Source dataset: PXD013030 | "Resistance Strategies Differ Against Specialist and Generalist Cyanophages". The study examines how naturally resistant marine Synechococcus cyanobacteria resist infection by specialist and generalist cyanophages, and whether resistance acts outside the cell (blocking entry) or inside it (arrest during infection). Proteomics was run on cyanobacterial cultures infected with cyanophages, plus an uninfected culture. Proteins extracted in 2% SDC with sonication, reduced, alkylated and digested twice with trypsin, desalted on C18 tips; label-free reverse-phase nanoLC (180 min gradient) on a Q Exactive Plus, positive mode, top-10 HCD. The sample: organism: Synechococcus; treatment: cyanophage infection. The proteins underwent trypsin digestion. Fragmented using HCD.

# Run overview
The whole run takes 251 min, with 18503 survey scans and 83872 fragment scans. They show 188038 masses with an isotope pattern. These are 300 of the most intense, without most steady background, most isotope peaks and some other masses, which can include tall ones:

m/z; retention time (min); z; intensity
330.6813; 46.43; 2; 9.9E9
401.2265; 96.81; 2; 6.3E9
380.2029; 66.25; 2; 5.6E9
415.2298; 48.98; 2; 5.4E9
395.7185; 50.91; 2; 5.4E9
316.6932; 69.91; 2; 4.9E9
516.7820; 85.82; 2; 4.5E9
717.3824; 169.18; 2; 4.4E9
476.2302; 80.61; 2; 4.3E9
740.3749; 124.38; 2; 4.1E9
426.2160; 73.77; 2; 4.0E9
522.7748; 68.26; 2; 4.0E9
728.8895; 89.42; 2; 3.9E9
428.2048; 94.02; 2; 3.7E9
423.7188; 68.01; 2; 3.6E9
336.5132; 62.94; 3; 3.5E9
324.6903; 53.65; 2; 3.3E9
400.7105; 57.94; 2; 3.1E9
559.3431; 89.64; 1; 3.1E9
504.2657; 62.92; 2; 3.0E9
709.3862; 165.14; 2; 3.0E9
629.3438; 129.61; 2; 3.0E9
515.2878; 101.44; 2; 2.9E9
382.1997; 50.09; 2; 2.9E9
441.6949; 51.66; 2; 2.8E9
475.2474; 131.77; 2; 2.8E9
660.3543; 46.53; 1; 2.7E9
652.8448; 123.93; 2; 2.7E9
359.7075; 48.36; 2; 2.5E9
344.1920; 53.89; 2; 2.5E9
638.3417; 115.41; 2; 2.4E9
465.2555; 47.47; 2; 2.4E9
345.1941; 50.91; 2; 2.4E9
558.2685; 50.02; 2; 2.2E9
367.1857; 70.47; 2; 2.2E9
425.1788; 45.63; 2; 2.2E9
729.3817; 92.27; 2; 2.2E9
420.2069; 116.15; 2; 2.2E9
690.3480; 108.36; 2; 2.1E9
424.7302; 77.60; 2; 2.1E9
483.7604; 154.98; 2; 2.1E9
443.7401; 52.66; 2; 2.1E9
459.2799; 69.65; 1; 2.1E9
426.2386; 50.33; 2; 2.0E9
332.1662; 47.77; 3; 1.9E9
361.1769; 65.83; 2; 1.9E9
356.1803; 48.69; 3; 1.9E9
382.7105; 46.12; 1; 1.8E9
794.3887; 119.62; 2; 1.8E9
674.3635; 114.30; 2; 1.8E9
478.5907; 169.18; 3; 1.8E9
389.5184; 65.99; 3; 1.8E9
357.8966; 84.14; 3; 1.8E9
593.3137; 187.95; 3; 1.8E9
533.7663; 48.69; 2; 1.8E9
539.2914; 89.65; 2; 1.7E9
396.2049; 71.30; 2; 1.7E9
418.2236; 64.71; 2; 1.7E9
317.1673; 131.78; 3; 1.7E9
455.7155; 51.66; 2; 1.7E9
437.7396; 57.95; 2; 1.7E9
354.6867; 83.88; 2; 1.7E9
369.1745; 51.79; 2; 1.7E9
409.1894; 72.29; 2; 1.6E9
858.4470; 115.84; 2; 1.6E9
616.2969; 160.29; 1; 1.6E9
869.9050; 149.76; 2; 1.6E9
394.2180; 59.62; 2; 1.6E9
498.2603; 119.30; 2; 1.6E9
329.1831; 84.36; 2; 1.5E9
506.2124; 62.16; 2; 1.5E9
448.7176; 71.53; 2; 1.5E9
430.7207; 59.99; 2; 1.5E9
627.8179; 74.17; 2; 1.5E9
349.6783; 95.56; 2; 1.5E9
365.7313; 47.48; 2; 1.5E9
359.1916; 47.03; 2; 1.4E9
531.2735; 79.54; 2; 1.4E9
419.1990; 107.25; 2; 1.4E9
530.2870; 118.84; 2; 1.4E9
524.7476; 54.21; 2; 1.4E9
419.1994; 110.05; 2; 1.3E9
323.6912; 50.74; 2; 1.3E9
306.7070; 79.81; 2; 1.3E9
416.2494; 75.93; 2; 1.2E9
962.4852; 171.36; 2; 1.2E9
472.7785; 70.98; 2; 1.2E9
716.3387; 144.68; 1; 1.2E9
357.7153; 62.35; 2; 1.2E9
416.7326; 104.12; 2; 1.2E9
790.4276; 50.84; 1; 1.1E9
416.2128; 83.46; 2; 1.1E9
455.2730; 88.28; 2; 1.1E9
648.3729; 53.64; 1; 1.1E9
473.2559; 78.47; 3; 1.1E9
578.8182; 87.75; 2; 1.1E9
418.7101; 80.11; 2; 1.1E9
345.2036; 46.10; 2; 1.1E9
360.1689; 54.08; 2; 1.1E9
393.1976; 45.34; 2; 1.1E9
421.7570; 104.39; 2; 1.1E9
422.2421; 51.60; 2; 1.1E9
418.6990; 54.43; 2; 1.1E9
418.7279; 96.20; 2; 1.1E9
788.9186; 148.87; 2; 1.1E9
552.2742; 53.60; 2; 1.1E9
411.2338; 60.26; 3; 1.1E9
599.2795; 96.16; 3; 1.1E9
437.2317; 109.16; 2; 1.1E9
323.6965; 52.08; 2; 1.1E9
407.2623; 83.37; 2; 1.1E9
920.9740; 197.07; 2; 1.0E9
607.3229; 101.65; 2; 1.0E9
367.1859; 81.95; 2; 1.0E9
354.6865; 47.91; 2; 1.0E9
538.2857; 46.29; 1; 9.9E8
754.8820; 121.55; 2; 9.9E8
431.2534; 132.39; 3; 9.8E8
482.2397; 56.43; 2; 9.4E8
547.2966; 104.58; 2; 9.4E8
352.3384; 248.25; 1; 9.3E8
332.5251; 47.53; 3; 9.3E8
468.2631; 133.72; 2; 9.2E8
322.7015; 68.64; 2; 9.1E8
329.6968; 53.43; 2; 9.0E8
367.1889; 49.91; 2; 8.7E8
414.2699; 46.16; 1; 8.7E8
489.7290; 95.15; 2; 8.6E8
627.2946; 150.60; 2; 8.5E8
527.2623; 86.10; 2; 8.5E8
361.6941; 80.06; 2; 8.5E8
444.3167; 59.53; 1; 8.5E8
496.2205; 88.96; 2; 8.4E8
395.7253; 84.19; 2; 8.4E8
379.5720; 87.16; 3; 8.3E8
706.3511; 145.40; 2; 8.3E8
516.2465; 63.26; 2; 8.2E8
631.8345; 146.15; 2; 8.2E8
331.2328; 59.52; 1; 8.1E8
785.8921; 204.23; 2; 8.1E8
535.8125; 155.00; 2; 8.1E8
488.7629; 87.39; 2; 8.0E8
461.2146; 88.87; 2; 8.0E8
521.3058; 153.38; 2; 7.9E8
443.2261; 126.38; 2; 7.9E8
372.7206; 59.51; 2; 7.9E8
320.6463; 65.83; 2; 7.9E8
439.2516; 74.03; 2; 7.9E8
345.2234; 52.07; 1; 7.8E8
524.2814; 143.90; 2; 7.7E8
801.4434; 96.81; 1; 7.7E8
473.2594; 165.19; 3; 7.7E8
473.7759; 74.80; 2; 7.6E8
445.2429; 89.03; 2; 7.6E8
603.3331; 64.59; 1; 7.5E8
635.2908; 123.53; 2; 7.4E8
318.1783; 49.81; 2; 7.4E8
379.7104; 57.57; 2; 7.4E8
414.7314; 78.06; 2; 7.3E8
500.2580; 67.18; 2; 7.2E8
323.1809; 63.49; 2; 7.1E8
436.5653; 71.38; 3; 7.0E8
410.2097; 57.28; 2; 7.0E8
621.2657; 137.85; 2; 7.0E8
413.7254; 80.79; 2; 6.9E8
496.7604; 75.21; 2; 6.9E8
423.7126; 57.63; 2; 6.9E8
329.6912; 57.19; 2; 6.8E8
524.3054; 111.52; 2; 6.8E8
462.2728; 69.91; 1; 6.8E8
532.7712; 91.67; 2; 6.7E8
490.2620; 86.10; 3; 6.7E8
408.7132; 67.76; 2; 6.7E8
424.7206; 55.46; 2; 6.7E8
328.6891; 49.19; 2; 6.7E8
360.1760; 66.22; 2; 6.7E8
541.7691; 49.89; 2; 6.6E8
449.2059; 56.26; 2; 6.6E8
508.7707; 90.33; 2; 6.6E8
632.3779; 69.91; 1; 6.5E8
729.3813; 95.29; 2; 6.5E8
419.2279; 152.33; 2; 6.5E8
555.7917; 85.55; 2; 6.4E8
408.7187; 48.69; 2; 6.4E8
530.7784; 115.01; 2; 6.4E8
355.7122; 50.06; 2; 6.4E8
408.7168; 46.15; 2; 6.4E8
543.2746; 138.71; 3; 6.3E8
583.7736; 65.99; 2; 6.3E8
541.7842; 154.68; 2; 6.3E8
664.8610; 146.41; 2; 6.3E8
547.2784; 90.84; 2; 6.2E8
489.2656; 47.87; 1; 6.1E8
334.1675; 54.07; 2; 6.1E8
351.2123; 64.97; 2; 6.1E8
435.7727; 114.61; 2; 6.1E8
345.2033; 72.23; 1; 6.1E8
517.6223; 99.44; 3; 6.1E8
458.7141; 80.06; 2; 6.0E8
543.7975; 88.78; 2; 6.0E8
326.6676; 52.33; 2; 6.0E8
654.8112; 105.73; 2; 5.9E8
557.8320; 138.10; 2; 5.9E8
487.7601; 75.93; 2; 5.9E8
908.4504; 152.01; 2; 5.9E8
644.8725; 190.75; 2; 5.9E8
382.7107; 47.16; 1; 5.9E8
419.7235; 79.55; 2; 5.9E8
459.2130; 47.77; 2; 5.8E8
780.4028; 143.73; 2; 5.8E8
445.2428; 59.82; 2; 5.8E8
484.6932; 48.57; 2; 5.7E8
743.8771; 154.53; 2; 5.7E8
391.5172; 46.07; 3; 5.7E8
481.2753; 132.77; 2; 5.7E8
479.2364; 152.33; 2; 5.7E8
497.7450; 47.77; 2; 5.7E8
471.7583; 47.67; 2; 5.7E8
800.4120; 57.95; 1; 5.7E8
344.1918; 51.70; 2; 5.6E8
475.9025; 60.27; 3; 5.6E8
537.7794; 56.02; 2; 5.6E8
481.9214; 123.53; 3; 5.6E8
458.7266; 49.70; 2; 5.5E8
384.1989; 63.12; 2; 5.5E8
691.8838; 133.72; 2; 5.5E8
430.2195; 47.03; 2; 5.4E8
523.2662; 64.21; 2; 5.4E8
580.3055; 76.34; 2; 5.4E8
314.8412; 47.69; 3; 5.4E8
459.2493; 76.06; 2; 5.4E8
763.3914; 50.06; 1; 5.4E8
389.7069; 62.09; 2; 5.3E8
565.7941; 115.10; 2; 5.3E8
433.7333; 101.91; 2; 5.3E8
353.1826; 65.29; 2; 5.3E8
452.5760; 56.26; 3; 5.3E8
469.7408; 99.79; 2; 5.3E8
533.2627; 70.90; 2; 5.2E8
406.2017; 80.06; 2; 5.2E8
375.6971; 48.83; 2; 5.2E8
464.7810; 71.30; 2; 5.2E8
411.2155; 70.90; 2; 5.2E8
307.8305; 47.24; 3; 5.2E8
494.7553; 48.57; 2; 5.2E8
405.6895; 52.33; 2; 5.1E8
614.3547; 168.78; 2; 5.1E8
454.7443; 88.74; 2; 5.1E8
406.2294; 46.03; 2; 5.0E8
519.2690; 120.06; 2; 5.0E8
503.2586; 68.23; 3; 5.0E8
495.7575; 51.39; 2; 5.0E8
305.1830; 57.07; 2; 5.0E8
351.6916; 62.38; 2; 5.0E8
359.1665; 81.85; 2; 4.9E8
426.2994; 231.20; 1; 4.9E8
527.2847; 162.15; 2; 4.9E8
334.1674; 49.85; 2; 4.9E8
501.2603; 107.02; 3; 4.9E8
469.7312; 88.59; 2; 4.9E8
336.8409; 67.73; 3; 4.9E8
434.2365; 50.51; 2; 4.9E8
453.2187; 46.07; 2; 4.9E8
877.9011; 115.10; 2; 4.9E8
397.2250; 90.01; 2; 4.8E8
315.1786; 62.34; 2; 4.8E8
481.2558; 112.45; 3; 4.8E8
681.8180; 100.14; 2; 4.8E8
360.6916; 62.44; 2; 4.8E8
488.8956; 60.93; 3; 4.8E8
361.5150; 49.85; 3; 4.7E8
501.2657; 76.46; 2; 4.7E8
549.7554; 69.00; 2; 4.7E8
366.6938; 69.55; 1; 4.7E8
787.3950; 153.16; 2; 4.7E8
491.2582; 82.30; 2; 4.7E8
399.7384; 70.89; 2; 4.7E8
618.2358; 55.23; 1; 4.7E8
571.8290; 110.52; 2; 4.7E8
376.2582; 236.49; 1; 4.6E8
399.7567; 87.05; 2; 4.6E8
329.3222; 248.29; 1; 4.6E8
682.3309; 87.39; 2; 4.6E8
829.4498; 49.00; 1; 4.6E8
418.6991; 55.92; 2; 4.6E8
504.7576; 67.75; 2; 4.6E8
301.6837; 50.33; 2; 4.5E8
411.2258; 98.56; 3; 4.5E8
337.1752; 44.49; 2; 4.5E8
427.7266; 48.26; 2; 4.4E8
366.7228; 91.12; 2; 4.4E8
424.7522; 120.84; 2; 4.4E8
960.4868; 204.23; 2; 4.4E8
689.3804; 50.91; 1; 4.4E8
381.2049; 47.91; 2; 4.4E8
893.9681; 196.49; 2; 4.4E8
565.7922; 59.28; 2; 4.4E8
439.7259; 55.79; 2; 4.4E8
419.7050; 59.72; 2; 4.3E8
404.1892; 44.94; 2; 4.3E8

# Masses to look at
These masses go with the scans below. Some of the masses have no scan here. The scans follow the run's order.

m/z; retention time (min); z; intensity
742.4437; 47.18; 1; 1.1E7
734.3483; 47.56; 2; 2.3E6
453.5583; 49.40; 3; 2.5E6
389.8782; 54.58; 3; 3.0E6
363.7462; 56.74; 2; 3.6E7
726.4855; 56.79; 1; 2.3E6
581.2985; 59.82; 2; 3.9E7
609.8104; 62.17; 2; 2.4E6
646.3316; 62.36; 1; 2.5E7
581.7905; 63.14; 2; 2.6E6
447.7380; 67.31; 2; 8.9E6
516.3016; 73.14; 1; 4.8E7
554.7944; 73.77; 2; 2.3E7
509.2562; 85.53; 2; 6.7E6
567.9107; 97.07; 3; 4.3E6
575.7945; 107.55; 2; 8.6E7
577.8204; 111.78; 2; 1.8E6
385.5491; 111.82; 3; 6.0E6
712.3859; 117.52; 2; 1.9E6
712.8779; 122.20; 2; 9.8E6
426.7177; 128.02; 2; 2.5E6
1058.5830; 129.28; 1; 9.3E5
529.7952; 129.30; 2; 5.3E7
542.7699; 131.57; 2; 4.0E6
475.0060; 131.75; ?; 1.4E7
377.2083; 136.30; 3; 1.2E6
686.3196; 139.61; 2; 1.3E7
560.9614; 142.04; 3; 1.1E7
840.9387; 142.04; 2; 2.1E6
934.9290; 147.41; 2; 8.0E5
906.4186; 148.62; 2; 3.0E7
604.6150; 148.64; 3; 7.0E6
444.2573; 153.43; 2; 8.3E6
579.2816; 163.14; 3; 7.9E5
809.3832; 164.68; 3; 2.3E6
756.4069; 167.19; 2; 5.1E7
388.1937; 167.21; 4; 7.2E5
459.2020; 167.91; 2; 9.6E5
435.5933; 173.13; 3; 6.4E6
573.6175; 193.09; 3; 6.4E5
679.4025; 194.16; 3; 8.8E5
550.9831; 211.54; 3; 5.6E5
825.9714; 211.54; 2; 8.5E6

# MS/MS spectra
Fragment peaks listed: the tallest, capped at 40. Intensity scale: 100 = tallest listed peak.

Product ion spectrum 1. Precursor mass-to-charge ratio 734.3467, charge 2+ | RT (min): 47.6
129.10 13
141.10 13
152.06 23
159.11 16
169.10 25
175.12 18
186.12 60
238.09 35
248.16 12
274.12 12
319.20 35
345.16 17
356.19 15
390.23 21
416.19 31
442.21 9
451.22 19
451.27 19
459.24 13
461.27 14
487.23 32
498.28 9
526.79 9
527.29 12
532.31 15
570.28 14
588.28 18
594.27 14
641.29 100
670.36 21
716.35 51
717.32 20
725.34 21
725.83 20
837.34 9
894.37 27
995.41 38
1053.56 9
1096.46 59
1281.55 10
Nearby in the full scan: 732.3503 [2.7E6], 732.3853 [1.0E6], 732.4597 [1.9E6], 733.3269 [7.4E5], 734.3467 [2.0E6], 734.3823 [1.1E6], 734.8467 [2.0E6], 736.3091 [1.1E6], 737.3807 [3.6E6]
Identified fragments: 175.12 y1 +R, 594.27 y5, 837.34 y7 +NE, 894.37 y8 +G, 995.41 y9 +T, 1096.46 y10 +T, 641.29 y11^2 +K[+57.0215], 169.10 b2-18, 159.11 a2, 725.34 p-18^2, 725.83 p-17^2
Likeliest peptide: SVK[+57.0215]TTGNEASTC[+57.0215]R (prob. 0.90)

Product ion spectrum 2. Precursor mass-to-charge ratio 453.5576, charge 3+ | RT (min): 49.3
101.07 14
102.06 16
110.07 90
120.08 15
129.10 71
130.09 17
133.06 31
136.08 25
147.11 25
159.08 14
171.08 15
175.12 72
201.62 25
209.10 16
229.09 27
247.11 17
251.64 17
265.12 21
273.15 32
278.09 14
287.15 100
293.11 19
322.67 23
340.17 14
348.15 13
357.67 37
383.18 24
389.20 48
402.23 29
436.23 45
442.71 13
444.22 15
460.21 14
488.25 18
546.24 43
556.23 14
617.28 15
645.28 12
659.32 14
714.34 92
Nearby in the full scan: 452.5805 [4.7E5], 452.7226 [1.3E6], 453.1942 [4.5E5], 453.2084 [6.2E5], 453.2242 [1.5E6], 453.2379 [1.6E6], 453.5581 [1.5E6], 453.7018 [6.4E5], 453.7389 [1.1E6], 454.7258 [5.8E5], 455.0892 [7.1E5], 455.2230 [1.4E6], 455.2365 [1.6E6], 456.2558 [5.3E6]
Identified fragments: 175.12 y1 +R, 488.25 y4 +TPD, 714.34 y6 +PE, 357.67 y6^2, 209.10 b2 +HA, 436.23 b4 +VQ, 287.15 b5^2 +H, 322.67 b6^2 +A, 101.07 imm. Q, 102.06 imm. E, 110.07 imm. H
Likeliest peptide: HAVQHAPETPDR picked at isotope +1 (prob. 0.99)

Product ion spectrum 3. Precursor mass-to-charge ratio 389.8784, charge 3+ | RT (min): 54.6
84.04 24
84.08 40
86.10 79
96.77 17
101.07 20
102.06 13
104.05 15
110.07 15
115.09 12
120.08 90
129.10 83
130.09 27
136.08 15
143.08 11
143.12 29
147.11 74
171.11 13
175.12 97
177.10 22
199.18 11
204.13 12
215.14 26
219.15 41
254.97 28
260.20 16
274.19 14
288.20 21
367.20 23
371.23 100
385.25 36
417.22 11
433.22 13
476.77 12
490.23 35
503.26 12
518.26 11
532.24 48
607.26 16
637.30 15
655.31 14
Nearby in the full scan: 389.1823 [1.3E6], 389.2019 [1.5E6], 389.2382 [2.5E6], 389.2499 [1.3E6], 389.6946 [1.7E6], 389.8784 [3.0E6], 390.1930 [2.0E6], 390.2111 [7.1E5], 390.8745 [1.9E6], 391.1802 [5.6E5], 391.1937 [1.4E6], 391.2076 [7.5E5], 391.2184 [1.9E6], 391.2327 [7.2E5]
Identified fragments: 175.12 y1 +R, 288.20 y2 +L, 385.25 y3 +P, 476.77 y8^2, 655.31 b6, 637.30 b6-18, 84.04 imm. Q-17, 86.10 imm. L/I, 101.07 imm. Q
Likeliest peptide: SQRPADQPLR (prob. 0.99)

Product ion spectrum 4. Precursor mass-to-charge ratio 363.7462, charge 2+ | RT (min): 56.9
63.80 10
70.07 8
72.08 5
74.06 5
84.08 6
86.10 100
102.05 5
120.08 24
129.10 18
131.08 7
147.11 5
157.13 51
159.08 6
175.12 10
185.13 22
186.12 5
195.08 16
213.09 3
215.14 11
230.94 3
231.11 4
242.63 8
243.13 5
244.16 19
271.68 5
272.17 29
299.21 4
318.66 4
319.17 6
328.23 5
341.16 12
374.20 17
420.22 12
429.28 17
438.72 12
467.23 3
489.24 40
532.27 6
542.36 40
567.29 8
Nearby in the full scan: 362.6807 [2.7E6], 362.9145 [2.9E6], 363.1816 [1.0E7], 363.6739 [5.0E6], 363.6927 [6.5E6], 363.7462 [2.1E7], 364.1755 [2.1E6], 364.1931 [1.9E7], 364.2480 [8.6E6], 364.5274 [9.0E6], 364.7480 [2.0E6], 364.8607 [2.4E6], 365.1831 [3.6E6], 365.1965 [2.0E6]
Identified fragments: 147.11 y1 +K, 244.16 y2 +P, 429.28 y4 +GK, 542.36 y5 +L, 271.68 y5^2, 328.23 y6^2 +L, 185.13 b2 +AL, 129.10 y1-18, 157.13 a2, 186.12 internal GK, 299.21 internal LGK, 70.07 imm. P, 84.08 imm. K-17, 86.10 imm. L/I
Likeliest peptide: ALLGKPK (prob. 0.99)

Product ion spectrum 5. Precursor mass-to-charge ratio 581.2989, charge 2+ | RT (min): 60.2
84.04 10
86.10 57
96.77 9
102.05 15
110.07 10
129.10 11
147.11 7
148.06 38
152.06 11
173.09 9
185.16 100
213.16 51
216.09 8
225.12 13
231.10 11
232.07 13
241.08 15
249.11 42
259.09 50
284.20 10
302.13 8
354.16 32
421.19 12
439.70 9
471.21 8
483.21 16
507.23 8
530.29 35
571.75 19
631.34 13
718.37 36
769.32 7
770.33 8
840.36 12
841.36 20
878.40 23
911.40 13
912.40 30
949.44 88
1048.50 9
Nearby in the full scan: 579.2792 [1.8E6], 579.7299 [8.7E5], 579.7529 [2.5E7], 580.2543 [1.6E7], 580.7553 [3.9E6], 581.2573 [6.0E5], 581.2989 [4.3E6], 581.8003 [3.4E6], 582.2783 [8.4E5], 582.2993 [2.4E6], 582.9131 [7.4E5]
Identified fragments: 147.11 y1 +K, 530.29 y5, 631.34 y6 +T, 718.37 y7 +S, 878.40 y8 +C[+57.0215], 439.70 y8^2, 949.44 y9 +A, 1048.50 y10 +V, 213.16 b2 +IV, 284.20 b3 +A, 129.10 y1-18, 185.16 a2, 232.07 internal AC[+57.0215], 86.10 imm. L/I
Likeliest peptide: IVAC[+57.0215]STPTNAK (prob. 0.99)

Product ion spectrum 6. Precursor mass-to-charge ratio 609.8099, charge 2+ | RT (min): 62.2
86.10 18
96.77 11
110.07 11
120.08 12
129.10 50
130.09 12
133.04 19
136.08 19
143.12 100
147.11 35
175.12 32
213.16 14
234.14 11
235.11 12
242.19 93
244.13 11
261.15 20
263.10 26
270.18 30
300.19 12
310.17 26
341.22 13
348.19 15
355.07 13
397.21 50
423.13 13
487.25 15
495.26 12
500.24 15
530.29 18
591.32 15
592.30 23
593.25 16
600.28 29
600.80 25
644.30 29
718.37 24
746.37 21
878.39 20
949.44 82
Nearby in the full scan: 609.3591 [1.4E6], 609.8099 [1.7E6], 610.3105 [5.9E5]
Compared with scan 5, this peptide measures about 57.02 Da heavier. Recurring here: that scan's y1, y5, y7, y8 and y9. Shifted by that mass: that scan's b2 to 270.18, b3 to 341.22.
Identified fragments: 147.11 y1 +K, 530.29 y5, 718.37 y7 +ST, 878.39 y8 +C[+57.0215], 949.44 y9 +A, 270.18 b2 +[+57.0215]-IV, 341.22 b3 +A, 129.10 y1-18, 130.09 y1-17, 143.12 a1, 242.19 a2, 600.80 p-18^2, 86.10 imm. L/I, 133.04 imm. C(cam)
Likeliest peptide: [+57.0215]-IVAC[+57.0215]STPTNAK (prob. 0.65); or something else (prob. 0.35)

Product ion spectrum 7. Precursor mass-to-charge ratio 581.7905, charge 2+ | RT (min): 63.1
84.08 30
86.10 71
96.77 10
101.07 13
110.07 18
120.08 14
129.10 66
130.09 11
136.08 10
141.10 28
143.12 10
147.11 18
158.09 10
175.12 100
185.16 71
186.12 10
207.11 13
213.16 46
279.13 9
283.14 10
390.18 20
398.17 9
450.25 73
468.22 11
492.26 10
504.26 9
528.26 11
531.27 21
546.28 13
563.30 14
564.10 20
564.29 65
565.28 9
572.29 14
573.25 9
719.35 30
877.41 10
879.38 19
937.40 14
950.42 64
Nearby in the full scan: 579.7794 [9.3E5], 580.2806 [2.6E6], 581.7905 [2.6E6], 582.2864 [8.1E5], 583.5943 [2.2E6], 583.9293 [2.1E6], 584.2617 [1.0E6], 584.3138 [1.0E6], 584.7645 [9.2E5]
Against scan 5, the neutral mass is about 0.98 Da heavier. Shared peaks include that scan's b2 and y1. Moved by the same mass: that scan's y5 to 531.27, y7 to 719.35, y8 to 879.38, y9 to 950.42.
Identified fragments: 147.11 y1 +K, 531.27 y5, 719.35 y7 +ST, 879.38 y8 +C[+57.0215], 950.42 y9 +A, 213.16 b2 +IV, 129.10 y1-18, 130.09 y1-17, 185.16 a2, 84.08 imm. K-17, 86.10 imm. L/I
Likeliest peptide: IVAC[+57.0215]STPTN[+0.9840]AK (prob. 0.85); or something else (prob. 0.15)

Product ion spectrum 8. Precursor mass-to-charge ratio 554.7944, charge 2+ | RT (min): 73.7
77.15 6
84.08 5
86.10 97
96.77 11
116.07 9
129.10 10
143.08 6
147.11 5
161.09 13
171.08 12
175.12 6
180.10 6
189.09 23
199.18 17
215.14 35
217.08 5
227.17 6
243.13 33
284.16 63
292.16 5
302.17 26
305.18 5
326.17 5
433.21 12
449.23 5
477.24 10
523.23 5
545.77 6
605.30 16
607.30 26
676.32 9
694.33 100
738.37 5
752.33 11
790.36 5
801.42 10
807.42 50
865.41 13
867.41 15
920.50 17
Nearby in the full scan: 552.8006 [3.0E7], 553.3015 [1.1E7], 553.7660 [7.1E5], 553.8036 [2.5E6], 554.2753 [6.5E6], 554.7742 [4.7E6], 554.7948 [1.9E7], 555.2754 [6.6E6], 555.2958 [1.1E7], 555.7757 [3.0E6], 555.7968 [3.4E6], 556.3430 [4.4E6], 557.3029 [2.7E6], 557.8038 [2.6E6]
Identified fragments: 147.11 y1 +K, 305.18 y3 +TG, 449.23 y5 +SG, 607.30 y7 +GT, 694.33 y8 +S, 807.42 y9 +I, 920.50 y10 +L, 189.09 b2 +ST, 302.17 b3 +L, 129.10 y1-18, 676.32 y8-18, 171.08 b2-18, 284.16 b3-18, 161.09 a2, 199.18 internal LI-28, 215.14 internal TL, 227.17 internal LI, 84.08 imm. K-17, 86.10 imm. L/I
Likeliest peptide: STLISGTSGTGK (prob. 0.99)

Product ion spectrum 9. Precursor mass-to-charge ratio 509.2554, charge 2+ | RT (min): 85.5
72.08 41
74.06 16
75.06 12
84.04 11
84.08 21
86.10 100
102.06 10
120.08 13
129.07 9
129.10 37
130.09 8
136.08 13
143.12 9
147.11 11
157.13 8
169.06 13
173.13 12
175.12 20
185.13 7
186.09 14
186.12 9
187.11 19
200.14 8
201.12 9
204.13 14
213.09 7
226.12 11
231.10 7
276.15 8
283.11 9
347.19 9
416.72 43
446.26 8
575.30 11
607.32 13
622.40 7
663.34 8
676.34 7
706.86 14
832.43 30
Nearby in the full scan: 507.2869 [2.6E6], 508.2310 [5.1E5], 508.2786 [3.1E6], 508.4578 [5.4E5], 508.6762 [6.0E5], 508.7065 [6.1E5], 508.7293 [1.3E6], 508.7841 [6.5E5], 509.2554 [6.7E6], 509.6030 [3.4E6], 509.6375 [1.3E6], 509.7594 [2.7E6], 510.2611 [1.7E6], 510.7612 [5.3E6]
Identified fragments: 276.15 y2 +KE, 347.19 y3 +A, 446.26 y4 +V, 575.30 y5 +E, 102.06 a1, 231.10 a2, 72.08 imm. V, 84.04 imm. E-18, 84.08 imm. K-17, 86.10 imm. L/I
Likeliest peptide: EEALEVAKE (prob. 0.50); or GQPQAFVDR (prob. 0.05); or something else (prob. 0.45)

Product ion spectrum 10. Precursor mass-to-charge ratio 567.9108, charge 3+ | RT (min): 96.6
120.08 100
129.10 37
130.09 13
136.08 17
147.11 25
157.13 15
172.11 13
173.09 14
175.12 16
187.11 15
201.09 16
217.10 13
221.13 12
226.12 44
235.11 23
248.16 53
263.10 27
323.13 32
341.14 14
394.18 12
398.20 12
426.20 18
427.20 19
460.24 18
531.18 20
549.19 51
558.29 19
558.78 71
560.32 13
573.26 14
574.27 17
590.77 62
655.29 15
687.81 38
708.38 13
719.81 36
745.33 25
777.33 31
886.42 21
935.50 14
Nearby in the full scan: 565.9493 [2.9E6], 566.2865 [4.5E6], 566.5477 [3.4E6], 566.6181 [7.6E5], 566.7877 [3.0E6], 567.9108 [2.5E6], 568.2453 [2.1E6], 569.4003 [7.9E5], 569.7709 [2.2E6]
Identified fragments: 175.12 y1 +R, 590.77 y9^2, 655.29 y10^2 +E, 719.81 y11^2 +E, 777.33 y12^2 +D, 263.10 b2 +FD, 558.78 y9-64^2, 687.81 y11-64^2, 745.33 y12-64^2, 235.11 a2, 120.08 imm. F, 136.08 imm. Y
Likeliest peptide: FDEEPM[+15.9949]EESYRPR picked at isotope +1 (prob. 0.85); or something else (prob. 0.15)

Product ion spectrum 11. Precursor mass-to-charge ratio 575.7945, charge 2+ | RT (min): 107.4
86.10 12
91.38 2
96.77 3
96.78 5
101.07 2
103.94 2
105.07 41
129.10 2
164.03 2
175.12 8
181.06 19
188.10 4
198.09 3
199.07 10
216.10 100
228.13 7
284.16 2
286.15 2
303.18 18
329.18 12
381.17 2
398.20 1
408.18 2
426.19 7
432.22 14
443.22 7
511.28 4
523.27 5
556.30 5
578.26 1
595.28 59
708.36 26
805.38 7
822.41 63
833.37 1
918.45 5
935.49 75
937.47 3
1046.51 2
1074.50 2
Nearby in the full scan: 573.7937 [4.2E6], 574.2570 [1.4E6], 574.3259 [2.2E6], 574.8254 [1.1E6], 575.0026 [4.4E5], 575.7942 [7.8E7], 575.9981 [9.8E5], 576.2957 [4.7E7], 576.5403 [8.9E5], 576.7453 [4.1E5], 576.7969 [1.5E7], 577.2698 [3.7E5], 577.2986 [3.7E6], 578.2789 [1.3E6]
Identified fragments: 175.12 y1 +R, 303.18 y2 +Q, 432.22 y3 +E, 595.28 y4 +Y, 708.36 y5 +I, 822.41 y6 +N, 935.49 y7 +L, 216.10 b2 +SQ, 329.18 b3 +L, 443.22 b4 +N, 556.30 b5 +I, 286.15 y2-17, 578.26 y4-17, 805.38 y6-17, 523.27 y8-18^2, 198.09 b2-18, 199.07 b2-17, 426.19 b4-17, 188.10 a2, 228.13 internal LN, 86.10 imm. L/I, 101.07 imm. Q
Likeliest peptide: SQLNIYEQR (prob. 0.99)

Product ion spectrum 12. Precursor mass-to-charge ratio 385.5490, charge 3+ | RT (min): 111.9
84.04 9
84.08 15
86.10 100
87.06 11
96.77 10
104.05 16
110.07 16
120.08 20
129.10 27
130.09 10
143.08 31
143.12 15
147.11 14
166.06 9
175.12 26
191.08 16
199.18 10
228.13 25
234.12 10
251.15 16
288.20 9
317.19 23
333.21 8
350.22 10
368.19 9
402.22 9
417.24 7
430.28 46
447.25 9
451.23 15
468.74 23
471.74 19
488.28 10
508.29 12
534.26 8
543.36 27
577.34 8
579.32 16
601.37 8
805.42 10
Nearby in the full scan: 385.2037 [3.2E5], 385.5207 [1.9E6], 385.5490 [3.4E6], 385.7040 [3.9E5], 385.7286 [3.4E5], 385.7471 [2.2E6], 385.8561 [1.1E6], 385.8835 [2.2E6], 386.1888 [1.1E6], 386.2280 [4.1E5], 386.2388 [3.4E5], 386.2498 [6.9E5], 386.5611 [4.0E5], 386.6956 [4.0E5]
Identified fragments: 147.11 y1 +K, 333.21 y3 +SV, 447.25 y4 +N, 805.42 y7 +INM, 471.74 y8^2 +H, 350.22 b3 +VIH, 577.34 b5 +IN, 129.10 y1-18, 130.09 y1-17, 84.08 imm. K-17, 86.10 imm. L/I, 87.06 imm. N, 104.05 imm. M, 110.07 imm. H
Likeliest peptide: VIHINMNSVK (prob. 0.99)

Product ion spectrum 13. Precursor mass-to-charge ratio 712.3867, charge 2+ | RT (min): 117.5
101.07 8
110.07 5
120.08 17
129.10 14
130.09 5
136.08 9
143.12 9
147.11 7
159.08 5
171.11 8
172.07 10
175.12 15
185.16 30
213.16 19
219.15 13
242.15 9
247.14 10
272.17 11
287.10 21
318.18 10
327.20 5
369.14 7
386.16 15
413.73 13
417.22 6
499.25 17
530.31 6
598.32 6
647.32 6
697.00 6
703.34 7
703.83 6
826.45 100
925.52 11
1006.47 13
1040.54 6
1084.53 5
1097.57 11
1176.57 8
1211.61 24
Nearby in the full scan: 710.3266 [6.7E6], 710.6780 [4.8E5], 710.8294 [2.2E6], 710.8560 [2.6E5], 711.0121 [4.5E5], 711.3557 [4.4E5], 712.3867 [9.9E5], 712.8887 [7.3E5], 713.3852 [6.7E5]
Identified fragments: 175.12 y1 +R, 417.22 y3 +QN, 530.31 y4 +L, 826.45 y7 +PQA, 413.73 y7^2, 925.52 y8 +V, 1040.54 y9 +D, 1097.57 y10 +G, 1211.61 y11 +N, 213.16 b2 +IV, 327.20 b3 +N, 499.25 b5 +GD, 598.32 b6 +V, 185.16 a2, 172.07 internal NG, 242.15 internal LQ, 287.10 internal NGD, 386.16 internal VNGD, 101.07 imm. Q
Likeliest peptide: IVNGDVPQALQNR (prob. 0.99)

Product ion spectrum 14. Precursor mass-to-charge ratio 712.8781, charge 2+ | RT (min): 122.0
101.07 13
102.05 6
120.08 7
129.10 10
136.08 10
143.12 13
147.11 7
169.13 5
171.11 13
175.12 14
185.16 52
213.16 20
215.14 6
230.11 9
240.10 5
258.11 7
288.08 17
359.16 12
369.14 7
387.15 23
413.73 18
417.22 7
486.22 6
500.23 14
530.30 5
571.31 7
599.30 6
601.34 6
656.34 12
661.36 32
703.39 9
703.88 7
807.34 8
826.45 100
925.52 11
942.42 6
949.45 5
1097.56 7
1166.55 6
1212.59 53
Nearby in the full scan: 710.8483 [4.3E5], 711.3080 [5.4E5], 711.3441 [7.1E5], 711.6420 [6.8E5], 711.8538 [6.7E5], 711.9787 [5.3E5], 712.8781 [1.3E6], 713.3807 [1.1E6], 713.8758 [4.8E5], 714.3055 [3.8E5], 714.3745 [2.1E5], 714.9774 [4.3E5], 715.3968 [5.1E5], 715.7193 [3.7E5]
Against scan 13, this peptide measures about 0.98 Da heavier. Shared peaks include scan 13's b2, y1, y3, y4, y7, y7^2, y8 and y10. Shifted by that mass: that scan's b5 to 500.23, b6 to 599.30, y11 to 1212.59.
Identified fragments: 175.12 y1 +R, 417.22 y3 +QN, 530.30 y4 +L, 601.34 y5 +A, 826.45 y7 +PQ, 413.73 y7^2, 925.52 y8 +V, 1097.56 y10 +GD, 1212.59 y11 +N[+0.9840], 656.34 y12^2 +V, 213.16 b2 +IV, 500.23 b5 +N[+0.9840]GD, 599.30 b6 +V, 185.16 a2, 571.31 a6, 288.08 internal N[+0.9840]GD, 387.15 internal VN[+0.9840]GD, 101.07 imm. Q
Likeliest peptide: IVN[+0.9840]GDVPQALQNR (prob. 0.99)

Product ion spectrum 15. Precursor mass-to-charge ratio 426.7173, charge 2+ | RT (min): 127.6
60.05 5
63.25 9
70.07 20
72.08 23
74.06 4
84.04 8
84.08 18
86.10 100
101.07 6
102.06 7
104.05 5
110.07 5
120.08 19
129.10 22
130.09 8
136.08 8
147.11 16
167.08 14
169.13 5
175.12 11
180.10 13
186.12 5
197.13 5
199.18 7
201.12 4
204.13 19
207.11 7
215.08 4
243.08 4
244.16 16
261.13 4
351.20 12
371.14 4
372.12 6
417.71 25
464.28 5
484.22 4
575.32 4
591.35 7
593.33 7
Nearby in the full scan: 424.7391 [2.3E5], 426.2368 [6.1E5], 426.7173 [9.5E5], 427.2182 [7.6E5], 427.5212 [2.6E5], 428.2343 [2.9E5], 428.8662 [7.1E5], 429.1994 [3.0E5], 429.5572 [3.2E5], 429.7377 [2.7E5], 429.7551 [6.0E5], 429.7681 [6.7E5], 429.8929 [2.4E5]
Identified fragments: 147.11 y1 +K, 204.13 y2 +G, 351.20 y3 +F, 464.28 y4 +L, 593.33 y5 +E, 129.10 y1-18, 130.09 y1-17, 186.12 y2-18, 575.32 y5-18, 243.08 b2-17, 371.14 b3-18, 372.12 b3-17, 484.22 b4-18, 101.07 a1, 417.71 p-18^2, 84.04 imm. E-18, 84.08 imm. K-17, 86.10 imm. L/I, 102.06 imm. E, 104.05 imm. M, 120.08 imm. F
Likeliest peptide: QMELFGK (prob. 0.99)

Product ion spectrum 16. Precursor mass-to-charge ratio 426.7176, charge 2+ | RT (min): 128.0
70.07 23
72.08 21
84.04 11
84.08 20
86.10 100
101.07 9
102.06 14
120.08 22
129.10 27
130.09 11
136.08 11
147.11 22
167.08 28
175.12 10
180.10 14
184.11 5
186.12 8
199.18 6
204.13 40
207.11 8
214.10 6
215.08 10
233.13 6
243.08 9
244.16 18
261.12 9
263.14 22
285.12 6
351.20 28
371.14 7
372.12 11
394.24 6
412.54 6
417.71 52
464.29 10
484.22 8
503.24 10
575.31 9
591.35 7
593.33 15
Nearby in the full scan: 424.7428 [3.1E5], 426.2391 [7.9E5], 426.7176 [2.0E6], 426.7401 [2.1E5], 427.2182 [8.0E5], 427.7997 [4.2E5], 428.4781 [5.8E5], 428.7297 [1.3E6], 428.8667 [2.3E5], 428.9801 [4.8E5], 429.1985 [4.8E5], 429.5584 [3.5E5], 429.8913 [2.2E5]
The same precursor as scan 15 and at about the same time. Recurring here: that scan's y1, y2, y3, y4 and y5.
Identified fragments: 147.11 y1 +K, 204.13 y2 +G, 351.20 y3 +F, 464.29 y4 +L, 593.33 y5 +E, 129.10 y1-18, 130.09 y1-17, 186.12 y2-18, 575.31 y5-18, 243.08 b2-17, 371.14 b3-18, 372.12 b3-17, 484.22 b4-18, 101.07 a1, 417.71 p-18^2, 84.04 imm. E-18, 84.08 imm. K-17, 86.10 imm. L/I, 102.06 imm. E, 120.08 imm. F
Likeliest peptide: QMELFGK (prob. 0.99)

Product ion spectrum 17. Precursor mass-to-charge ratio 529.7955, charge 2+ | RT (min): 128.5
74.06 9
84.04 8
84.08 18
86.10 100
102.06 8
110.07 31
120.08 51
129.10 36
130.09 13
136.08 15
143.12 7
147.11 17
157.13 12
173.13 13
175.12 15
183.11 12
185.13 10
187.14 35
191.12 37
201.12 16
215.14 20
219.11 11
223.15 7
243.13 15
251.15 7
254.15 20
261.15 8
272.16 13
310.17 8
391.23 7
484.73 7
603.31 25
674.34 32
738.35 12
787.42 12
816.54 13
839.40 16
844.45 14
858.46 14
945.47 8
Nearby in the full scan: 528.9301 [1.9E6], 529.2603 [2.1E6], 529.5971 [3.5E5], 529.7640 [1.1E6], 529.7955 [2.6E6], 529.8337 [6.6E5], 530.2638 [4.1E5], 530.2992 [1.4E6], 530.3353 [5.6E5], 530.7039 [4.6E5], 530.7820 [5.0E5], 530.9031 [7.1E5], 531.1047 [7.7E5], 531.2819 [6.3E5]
Identified fragments: 175.12 y1 +R, 603.31 y5, 674.34 y6 +A, 787.42 y7 +L, 858.46 y8 +A, 201.12 b2 +LS, 272.16 b3 +A, 183.11 b2-18, 254.15 b3-18, 173.13 a2, 84.04 imm. E-18, 86.10 imm. L/I, 102.06 imm. E
Likeliest peptide: LSALAGELER (prob. 0.99)

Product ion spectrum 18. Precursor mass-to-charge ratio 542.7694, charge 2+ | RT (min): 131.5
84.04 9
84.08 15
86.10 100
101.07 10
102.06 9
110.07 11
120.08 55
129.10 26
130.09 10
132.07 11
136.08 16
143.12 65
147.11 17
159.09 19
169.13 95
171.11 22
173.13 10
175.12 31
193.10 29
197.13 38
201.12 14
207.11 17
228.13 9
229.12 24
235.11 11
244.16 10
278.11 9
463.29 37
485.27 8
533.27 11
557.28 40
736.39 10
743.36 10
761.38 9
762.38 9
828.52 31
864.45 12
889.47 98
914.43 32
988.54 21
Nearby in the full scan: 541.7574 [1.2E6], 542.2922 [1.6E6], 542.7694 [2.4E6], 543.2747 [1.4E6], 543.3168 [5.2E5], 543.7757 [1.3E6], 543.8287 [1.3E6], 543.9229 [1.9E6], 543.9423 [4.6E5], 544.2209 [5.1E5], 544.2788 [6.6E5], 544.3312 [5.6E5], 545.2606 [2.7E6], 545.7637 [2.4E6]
Identified fragments: 175.12 y1 +R, 557.28 y5, 743.36 y6 +W, 914.43 y8 +GN, 171.11 b2 +AV, 228.13 b3 +G, 143.12 a2, 159.09 imm. W
Likeliest peptide: AVGNWPMGPR (prob. 0.99)

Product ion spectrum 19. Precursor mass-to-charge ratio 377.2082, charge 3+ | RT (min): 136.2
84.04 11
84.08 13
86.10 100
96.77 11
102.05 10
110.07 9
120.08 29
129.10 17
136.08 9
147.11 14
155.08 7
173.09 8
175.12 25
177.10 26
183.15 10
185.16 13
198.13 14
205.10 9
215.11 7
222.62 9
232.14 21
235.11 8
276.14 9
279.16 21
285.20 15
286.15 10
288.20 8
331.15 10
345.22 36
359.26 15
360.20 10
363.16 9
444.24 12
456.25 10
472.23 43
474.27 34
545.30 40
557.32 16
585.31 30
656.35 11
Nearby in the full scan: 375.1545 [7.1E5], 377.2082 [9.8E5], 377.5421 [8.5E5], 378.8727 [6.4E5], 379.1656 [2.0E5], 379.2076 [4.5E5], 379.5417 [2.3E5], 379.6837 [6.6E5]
Identified fragments: 175.12 y1 +R, 232.14 y2 +G, 345.22 y3 +L, 474.27 y4 +E, 545.30 y5 +A, 286.15 b2 +RE, 472.23 b3 +W, 585.31 b4 +I, 656.35 b5 +A, 215.11 y2-17, 456.25 y4-18, 444.24 a3, 557.32 a4, 84.04 imm. E-18, 86.10 imm. L/I, 102.05 imm. E
Likeliest peptide: REWIAELGR (prob. 0.99)

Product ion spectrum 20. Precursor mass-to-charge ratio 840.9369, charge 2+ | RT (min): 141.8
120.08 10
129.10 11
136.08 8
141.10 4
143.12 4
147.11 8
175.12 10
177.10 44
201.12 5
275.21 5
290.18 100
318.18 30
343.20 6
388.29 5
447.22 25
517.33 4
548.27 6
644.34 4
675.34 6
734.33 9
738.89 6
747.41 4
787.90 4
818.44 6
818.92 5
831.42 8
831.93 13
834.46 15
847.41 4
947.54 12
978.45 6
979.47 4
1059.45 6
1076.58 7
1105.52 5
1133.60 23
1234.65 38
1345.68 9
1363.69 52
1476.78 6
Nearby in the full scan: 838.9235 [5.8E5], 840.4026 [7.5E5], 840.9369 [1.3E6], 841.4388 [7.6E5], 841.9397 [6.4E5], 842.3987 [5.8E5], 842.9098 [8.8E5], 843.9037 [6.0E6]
Identified fragments: 147.11 y1 +K, 275.21 y2 +K, 388.29 y3 +L, 517.33 y4 +E, 834.46 y7 +STE, 947.54 y8 +L, 1076.58 y9 +E, 1133.60 y10 +G, 1234.65 y11 +T, 1363.69 y12 +E, 1476.78 y13 +L, 738.89 y13^2, 318.18 b2 +[+57.0215]-FL, 447.22 b3 +E, 548.27 b4 +T, 734.33 b6 +GE, 847.41 b7 +L, 129.10 y1-18, 1345.68 y12-18, 177.10 a1, 290.18 a2, 831.93 p-18^2, 201.12 internal LS, 120.08 imm. F
Likeliest peptide: [+57.0215]-FLETGELSTEELKK (prob. 0.85); or something else (prob. 0.15)

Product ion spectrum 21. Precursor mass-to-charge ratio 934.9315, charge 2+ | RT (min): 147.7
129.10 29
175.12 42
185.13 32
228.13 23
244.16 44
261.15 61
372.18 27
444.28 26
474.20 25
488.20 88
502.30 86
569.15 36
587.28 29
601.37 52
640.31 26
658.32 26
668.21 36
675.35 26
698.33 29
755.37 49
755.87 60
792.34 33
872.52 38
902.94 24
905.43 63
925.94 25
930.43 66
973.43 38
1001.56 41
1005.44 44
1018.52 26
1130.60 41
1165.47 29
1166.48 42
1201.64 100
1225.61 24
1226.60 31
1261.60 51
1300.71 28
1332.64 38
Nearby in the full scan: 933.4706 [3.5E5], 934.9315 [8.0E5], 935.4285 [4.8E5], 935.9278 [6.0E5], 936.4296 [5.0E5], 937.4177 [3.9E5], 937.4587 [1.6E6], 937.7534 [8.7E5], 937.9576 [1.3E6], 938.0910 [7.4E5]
Identified fragments: no assignments
Likeliest peptide: no confident match

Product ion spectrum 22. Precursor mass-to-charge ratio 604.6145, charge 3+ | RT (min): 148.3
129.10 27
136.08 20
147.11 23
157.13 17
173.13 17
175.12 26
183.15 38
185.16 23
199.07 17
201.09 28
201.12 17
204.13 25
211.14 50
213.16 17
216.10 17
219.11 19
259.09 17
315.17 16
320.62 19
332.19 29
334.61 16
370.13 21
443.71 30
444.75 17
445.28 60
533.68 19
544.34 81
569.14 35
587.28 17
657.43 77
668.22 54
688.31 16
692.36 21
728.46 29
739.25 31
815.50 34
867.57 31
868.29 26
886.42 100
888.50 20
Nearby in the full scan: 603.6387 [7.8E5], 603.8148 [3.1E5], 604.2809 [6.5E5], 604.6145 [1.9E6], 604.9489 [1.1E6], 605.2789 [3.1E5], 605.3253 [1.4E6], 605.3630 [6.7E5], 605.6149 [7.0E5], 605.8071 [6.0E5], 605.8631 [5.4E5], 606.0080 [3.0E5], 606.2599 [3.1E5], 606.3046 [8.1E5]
Identified fragments: 147.11 y1 +K, 204.13 y2 +G, 332.19 y3 +Q, 445.28 y4 +L, 544.34 y5 +V, 657.43 y6 +I, 728.46 y7 +A, 815.50 y8 +S, 569.14 b4, 668.22 b5 +V, 739.25 b6 +A, 868.29 b7 +E, 129.10 y1-18, 315.17 y3-17, 185.16 internal IV-28, 201.09 internal AE, 213.16 internal IV, 259.09 internal EE
Likeliest peptide: C[+57.0215]TC[+57.0215]M[+15.9949]VAEESAIVLQGK (prob. 0.99)

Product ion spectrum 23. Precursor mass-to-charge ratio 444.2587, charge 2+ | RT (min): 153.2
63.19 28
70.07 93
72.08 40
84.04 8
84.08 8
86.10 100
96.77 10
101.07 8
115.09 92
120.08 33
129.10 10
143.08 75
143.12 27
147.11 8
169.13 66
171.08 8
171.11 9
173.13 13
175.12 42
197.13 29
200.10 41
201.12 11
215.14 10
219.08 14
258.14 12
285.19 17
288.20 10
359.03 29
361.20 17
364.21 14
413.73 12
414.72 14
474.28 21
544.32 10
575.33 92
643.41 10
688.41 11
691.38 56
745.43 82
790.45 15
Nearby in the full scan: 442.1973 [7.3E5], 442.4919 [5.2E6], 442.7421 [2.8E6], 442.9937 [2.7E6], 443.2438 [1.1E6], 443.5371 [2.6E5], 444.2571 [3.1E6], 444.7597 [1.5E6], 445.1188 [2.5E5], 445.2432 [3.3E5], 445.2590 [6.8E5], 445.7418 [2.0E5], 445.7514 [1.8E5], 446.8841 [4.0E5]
Identified fragments: 175.12 y1 +R, 361.20 y2 +W, 474.28 y3 +L, 575.33 y4 +T, 688.41 y5 +L, 745.43 y6 +G, 143.08 b2 +AA, 200.10 b3 +G, 364.21 y6-18^2, 115.09 a2, 143.12 internal GL-28, 171.11 internal GL, 197.13 internal LT-18, 215.14 internal LT, 86.10 imm. L/I
Likeliest peptide: AAGLTLWR (prob. 0.99)

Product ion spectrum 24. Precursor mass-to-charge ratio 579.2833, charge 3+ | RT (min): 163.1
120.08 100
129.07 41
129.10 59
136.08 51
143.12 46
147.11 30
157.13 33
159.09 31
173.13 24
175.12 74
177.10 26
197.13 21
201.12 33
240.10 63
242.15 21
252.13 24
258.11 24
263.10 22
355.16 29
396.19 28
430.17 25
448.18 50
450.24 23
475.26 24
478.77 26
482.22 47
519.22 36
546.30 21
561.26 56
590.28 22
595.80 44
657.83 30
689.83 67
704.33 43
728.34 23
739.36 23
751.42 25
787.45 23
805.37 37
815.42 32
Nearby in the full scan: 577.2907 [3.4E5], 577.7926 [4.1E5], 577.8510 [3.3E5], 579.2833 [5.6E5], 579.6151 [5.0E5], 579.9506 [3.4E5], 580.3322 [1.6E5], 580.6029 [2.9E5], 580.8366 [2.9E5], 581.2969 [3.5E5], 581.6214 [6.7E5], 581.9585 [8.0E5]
Identified fragments: 175.12 y1 +R, 815.42 y7, 595.80 y10^2 +FDI, 689.83 y12^2 +GM, 739.36 y13^2 +V, 258.11 b2 +EQ, 751.42 y7-64, 657.83 y12-64^2, 240.10 b2-18, 396.19 b4-18, 120.08 imm. F
Likeliest peptide: EQVGMFDISHM[+15.9949]GVLR picked at isotope +1 (prob. 0.85); or something else (prob. 0.15)

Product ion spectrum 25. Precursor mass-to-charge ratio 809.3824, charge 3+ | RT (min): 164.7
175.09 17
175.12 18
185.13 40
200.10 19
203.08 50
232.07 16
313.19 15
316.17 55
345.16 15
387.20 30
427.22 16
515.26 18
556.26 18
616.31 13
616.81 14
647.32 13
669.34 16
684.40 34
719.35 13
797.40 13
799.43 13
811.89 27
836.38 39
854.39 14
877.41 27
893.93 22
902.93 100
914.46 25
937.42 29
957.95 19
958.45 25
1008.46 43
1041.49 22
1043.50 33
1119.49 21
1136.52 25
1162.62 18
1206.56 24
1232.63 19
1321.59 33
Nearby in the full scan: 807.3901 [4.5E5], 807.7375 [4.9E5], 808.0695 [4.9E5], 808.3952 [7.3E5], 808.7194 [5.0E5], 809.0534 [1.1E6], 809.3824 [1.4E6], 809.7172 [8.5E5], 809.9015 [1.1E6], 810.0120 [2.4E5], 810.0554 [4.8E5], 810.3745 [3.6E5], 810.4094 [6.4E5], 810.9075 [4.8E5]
Identified fragments: 175.12 y1 +R, 647.32 y12^2, 719.35 y14^2 +GS, 811.89 y16^2 +GQ, 877.41 y17^2 +M, 1041.49 y20^2 +TNL, 232.07 b2 +C[+57.0215]A, 345.16 b3 +L
Likeliest peptide: C[+57.0215]ALTNLMGQGSPC[+57.0215]PDHGSALALR (prob. 0.90)

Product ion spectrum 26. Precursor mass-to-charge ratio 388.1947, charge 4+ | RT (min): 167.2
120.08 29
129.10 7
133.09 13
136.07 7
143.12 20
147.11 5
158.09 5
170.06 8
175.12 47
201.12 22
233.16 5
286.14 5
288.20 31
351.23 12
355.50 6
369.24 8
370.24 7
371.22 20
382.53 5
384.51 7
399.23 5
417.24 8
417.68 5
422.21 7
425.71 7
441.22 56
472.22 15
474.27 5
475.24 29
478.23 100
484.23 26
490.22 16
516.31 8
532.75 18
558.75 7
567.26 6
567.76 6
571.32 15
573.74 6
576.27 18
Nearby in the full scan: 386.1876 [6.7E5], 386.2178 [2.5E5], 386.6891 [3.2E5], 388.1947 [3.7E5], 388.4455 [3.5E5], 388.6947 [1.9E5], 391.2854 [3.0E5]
Identified fragments: no assignments
Likeliest peptide: no peptide assigned

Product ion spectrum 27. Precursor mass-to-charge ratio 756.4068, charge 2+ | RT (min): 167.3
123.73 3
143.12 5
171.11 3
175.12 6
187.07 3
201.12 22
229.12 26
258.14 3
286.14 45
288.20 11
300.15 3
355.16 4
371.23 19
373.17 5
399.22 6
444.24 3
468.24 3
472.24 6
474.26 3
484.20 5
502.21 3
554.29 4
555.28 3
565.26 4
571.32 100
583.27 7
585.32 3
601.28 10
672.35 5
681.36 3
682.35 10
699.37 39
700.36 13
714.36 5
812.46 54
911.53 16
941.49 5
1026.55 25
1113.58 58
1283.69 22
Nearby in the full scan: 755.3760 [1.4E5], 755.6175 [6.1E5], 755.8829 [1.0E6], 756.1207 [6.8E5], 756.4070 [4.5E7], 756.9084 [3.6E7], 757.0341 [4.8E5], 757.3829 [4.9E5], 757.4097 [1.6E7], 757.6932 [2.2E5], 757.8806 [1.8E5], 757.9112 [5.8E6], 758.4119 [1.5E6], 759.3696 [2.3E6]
Identified fragments: 175.12 y1 +R, 288.20 y2 +I, 474.26 y4 +GE, 571.32 y5 +P, 699.37 y6 +Q, 812.46 y7 +L, 911.53 y8 +V, 1026.55 y9 +D, 1113.58 y10 +S, 1283.69 y12 +GL, 229.12 b2 +VE, 286.14 b3 +G, 399.22 b4 +L, 601.28 b6 +SD, 941.49 b9 +VLQ, 554.29 y5-17, 681.36 y6-18, 468.24 b5-18, 583.27 b6-18, 201.12 a2, 258.14 a3, 371.23 a4, 143.12 internal GL-28, 171.11 internal GL, 187.07 internal EG, 300.15 internal EGL, 373.17 internal GLSD
Likeliest peptide: VEGLSDVLQPGEIR (prob. 0.99)

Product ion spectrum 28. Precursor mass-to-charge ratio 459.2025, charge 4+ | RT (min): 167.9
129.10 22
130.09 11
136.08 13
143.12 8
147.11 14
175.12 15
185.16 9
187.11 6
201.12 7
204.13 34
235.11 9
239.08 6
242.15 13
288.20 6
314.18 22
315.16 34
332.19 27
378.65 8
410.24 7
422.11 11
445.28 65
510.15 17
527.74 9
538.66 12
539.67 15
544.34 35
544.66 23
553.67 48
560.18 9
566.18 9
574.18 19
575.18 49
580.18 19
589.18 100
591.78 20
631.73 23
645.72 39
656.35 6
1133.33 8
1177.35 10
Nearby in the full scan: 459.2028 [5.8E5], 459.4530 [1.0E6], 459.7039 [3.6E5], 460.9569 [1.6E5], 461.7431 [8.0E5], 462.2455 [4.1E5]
Relative to scan 22, the neutral mass is about 21.96 Da heavier. Shared peaks include scan 22's y1, y2, y3, y4 and y5.
Identified fragments: 147.11 y1 +K, 204.13 y2 +G, 332.19 y3 +Q, 445.28 y4 +L, 544.34 y5 +V, 591.78 y11^2, 422.11 b3 +C[+57.0215]TC[+57.0215], 129.10 y1-18, 130.09 y1-17, 187.11 y2-17, 314.18 y3-18, 315.16 y3-17
Likeliest peptide: C[+57.0215]TC[+57.0215]MVAEESAIVLQGK and a potassium ion in place of a proton (+37.956 Da), position not fixed by the fragments (prob. 0.90)

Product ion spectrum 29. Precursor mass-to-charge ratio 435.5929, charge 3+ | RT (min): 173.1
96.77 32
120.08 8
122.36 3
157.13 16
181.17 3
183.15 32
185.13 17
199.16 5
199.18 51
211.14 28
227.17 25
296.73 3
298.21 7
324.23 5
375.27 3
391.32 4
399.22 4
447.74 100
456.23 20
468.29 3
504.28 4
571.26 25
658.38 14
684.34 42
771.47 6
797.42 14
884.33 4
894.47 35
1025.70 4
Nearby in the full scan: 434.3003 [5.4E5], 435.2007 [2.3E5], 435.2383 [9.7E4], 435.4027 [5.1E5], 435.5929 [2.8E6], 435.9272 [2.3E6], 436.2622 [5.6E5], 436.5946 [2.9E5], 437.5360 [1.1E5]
Identified fragments: 456.23 y4, 571.26 y5 +D, 684.34 y6 +L, 797.42 y7 +L, 399.22 y7^2, 894.47 y8 +P, 447.74 y8^2, 504.28 y9^2 +L, 227.17 b2 +II, 298.21 b3 +A, 199.18 a2, 157.13 internal IA-28, 183.15 internal LP-28, 185.13 internal IA, 211.14 internal LP, 324.23 internal LPL
Likeliest peptide: IIALPLLDSHGR (prob. 0.99)

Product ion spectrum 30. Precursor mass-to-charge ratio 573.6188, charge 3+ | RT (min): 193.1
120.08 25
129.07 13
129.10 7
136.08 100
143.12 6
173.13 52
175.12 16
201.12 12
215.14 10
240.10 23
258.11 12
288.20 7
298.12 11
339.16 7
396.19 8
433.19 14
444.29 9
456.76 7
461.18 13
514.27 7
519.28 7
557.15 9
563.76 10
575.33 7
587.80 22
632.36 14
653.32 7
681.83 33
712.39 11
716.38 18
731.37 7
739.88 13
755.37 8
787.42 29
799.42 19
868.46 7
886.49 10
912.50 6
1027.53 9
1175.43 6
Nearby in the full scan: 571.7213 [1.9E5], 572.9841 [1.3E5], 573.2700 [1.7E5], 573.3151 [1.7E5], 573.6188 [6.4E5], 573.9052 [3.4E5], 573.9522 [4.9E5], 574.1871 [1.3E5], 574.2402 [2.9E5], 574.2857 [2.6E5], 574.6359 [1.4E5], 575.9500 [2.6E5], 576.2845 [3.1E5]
Identified fragments: 175.12 y1 +R, 288.20 y2 +L, 444.29 y4 +GV, 575.33 y5 +M, 712.39 y6 +H, 799.42 y7 +S, 912.50 y8 +I, 456.76 y8^2, 1027.53 y9 +D, 514.27 y9^2, 587.80 y10^2 +F, 653.32 y11^2 +M, 681.83 y12^2 +G, 731.37 y13^2 +V, 258.11 b2 +EQ, 240.10 b2-18, 339.16 b3-18, 396.19 b4-18, 173.13 internal IS-28, 201.12 internal IS, 120.08 imm. F
Likeliest peptide: EQVGMFDISHMGVLR (prob. 0.90)

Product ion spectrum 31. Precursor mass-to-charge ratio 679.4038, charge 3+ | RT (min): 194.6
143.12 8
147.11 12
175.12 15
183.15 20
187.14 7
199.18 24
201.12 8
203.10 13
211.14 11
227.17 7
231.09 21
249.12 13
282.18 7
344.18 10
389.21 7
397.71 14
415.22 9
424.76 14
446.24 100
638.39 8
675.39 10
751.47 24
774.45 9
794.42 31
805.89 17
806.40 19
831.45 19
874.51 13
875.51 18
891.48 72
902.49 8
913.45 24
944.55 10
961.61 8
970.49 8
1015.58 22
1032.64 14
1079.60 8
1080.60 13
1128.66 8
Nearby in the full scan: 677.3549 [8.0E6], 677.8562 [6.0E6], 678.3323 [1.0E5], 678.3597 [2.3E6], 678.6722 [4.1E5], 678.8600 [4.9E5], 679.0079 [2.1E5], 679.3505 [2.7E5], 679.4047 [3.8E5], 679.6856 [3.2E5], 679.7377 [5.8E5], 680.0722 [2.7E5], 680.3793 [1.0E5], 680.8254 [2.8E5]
Identified fragments: 175.12 y1 +R, 794.42 y8, 397.71 y8^2, 891.48 y9 +P, 446.24 y9^2, 211.14 b2 +LP, 751.47 b8, 961.61 b10 +PL, 1032.64 b11 +A, 183.15 a2, 201.12 internal LS, 282.18 internal APL
Likeliest peptide: LPLSAVVAPLALPPASAGVHR (prob. 0.90)

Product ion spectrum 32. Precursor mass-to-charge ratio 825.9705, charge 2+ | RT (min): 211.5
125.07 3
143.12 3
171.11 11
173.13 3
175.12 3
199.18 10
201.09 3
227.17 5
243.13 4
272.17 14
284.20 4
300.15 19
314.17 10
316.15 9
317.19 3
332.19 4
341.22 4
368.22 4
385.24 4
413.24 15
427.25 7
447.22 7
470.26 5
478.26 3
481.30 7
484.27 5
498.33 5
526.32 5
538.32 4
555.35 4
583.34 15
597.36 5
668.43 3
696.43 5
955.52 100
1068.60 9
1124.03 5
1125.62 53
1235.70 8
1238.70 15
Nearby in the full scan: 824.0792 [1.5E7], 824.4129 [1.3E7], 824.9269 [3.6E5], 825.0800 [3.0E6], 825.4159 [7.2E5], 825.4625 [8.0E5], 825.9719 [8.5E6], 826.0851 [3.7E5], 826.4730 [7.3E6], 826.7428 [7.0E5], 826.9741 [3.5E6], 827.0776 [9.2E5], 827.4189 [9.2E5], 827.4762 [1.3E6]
Identified fragments: 175.12 y1 +R, 317.19 y3 +AA, 955.52 y9, 478.26 y9^2, 1068.60 y10 +L, 1125.62 y11 +G, 1238.70 y12 +L, 171.11 b2 +VA, 300.15 b3 +E, 413.24 b4 +L, 526.32 b5 +L, 583.34 b6 +G, 696.43 b7 +L, 143.12 a2, 385.24 a4, 498.33 a5, 555.35 a6, 668.43 a7, 199.18 internal LL-28, 201.09 internal AE, 227.17 internal LL, 243.13 internal EL, 284.20 internal LLG, 314.17 internal AEL, 427.25 internal AELL
Likeliest peptide: VAELLGLPAEELVAAR (prob. 0.99)

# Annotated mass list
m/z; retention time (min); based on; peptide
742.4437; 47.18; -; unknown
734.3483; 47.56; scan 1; SVK[+57.0215]TTGNEASTC[+57.0215]R
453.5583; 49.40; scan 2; HAVQHAPETPDR picked at isotope +1
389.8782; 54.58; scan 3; SQRPADQPLR
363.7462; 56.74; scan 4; ALLGKPK
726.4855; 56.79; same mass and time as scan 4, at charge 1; ALLGKPK
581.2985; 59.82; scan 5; IVAC[+57.0215]STPTNAK
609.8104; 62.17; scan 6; [+57.0215]-IVAC[+57.0215]STPTNAK (uncertain)
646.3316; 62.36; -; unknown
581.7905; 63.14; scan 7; IVAC[+57.0215]STPTN[+0.9840]AK
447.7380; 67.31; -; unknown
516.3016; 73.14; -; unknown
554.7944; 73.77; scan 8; STLISGTSGTGK
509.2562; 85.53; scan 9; EEALEVAKE (uncertain)
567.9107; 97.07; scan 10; FDEEPM[+15.9949]EESYRPR picked at isotope +1
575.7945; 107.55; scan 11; SQLNIYEQR
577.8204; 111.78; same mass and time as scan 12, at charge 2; VIHINMNSVK
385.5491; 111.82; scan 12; VIHINMNSVK
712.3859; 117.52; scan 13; IVNGDVPQALQNR
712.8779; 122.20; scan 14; IVN[+0.9840]GDVPQALQNR
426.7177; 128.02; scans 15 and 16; QMELFGK
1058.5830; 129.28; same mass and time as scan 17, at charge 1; LSALAGELER
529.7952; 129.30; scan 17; LSALAGELER
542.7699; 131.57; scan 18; AVGNWPMGPR
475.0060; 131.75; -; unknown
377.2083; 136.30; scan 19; REWIAELGR
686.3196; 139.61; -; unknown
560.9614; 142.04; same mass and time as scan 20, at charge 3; [+57.0215]-FLETGELSTEELKK
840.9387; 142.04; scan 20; [+57.0215]-FLETGELSTEELKK
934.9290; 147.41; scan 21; unknown
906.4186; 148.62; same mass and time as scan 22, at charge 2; C[+57.0215]TC[+57.0215]M[+15.9949]VAEESAIVLQGK
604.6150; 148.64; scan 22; C[+57.0215]TC[+57.0215]M[+15.9949]VAEESAIVLQGK
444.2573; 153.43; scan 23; AAGLTLWR
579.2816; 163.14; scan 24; EQVGMFDISHM[+15.9949]GVLR picked at isotope +1
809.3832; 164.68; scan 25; C[+57.0215]ALTNLMGQGSPC[+57.0215]PDHGSALALR
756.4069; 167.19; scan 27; VEGLSDVLQPGEIR
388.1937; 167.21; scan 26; unknown
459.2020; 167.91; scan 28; C[+57.0215]TC[+57.0215]MVAEESAIVLQGK with a potassium ion in place of a proton (+37.956 Da); the site is not settled
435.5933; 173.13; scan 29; IIALPLLDSHGR
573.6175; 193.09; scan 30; EQVGMFDISHMGVLR
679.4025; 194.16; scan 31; LPLSAVVAPLALPPASAGVHR
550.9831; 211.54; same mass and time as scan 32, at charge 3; VAELLGLPAEELVAAR
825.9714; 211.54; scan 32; VAELLGLPAEELVAAR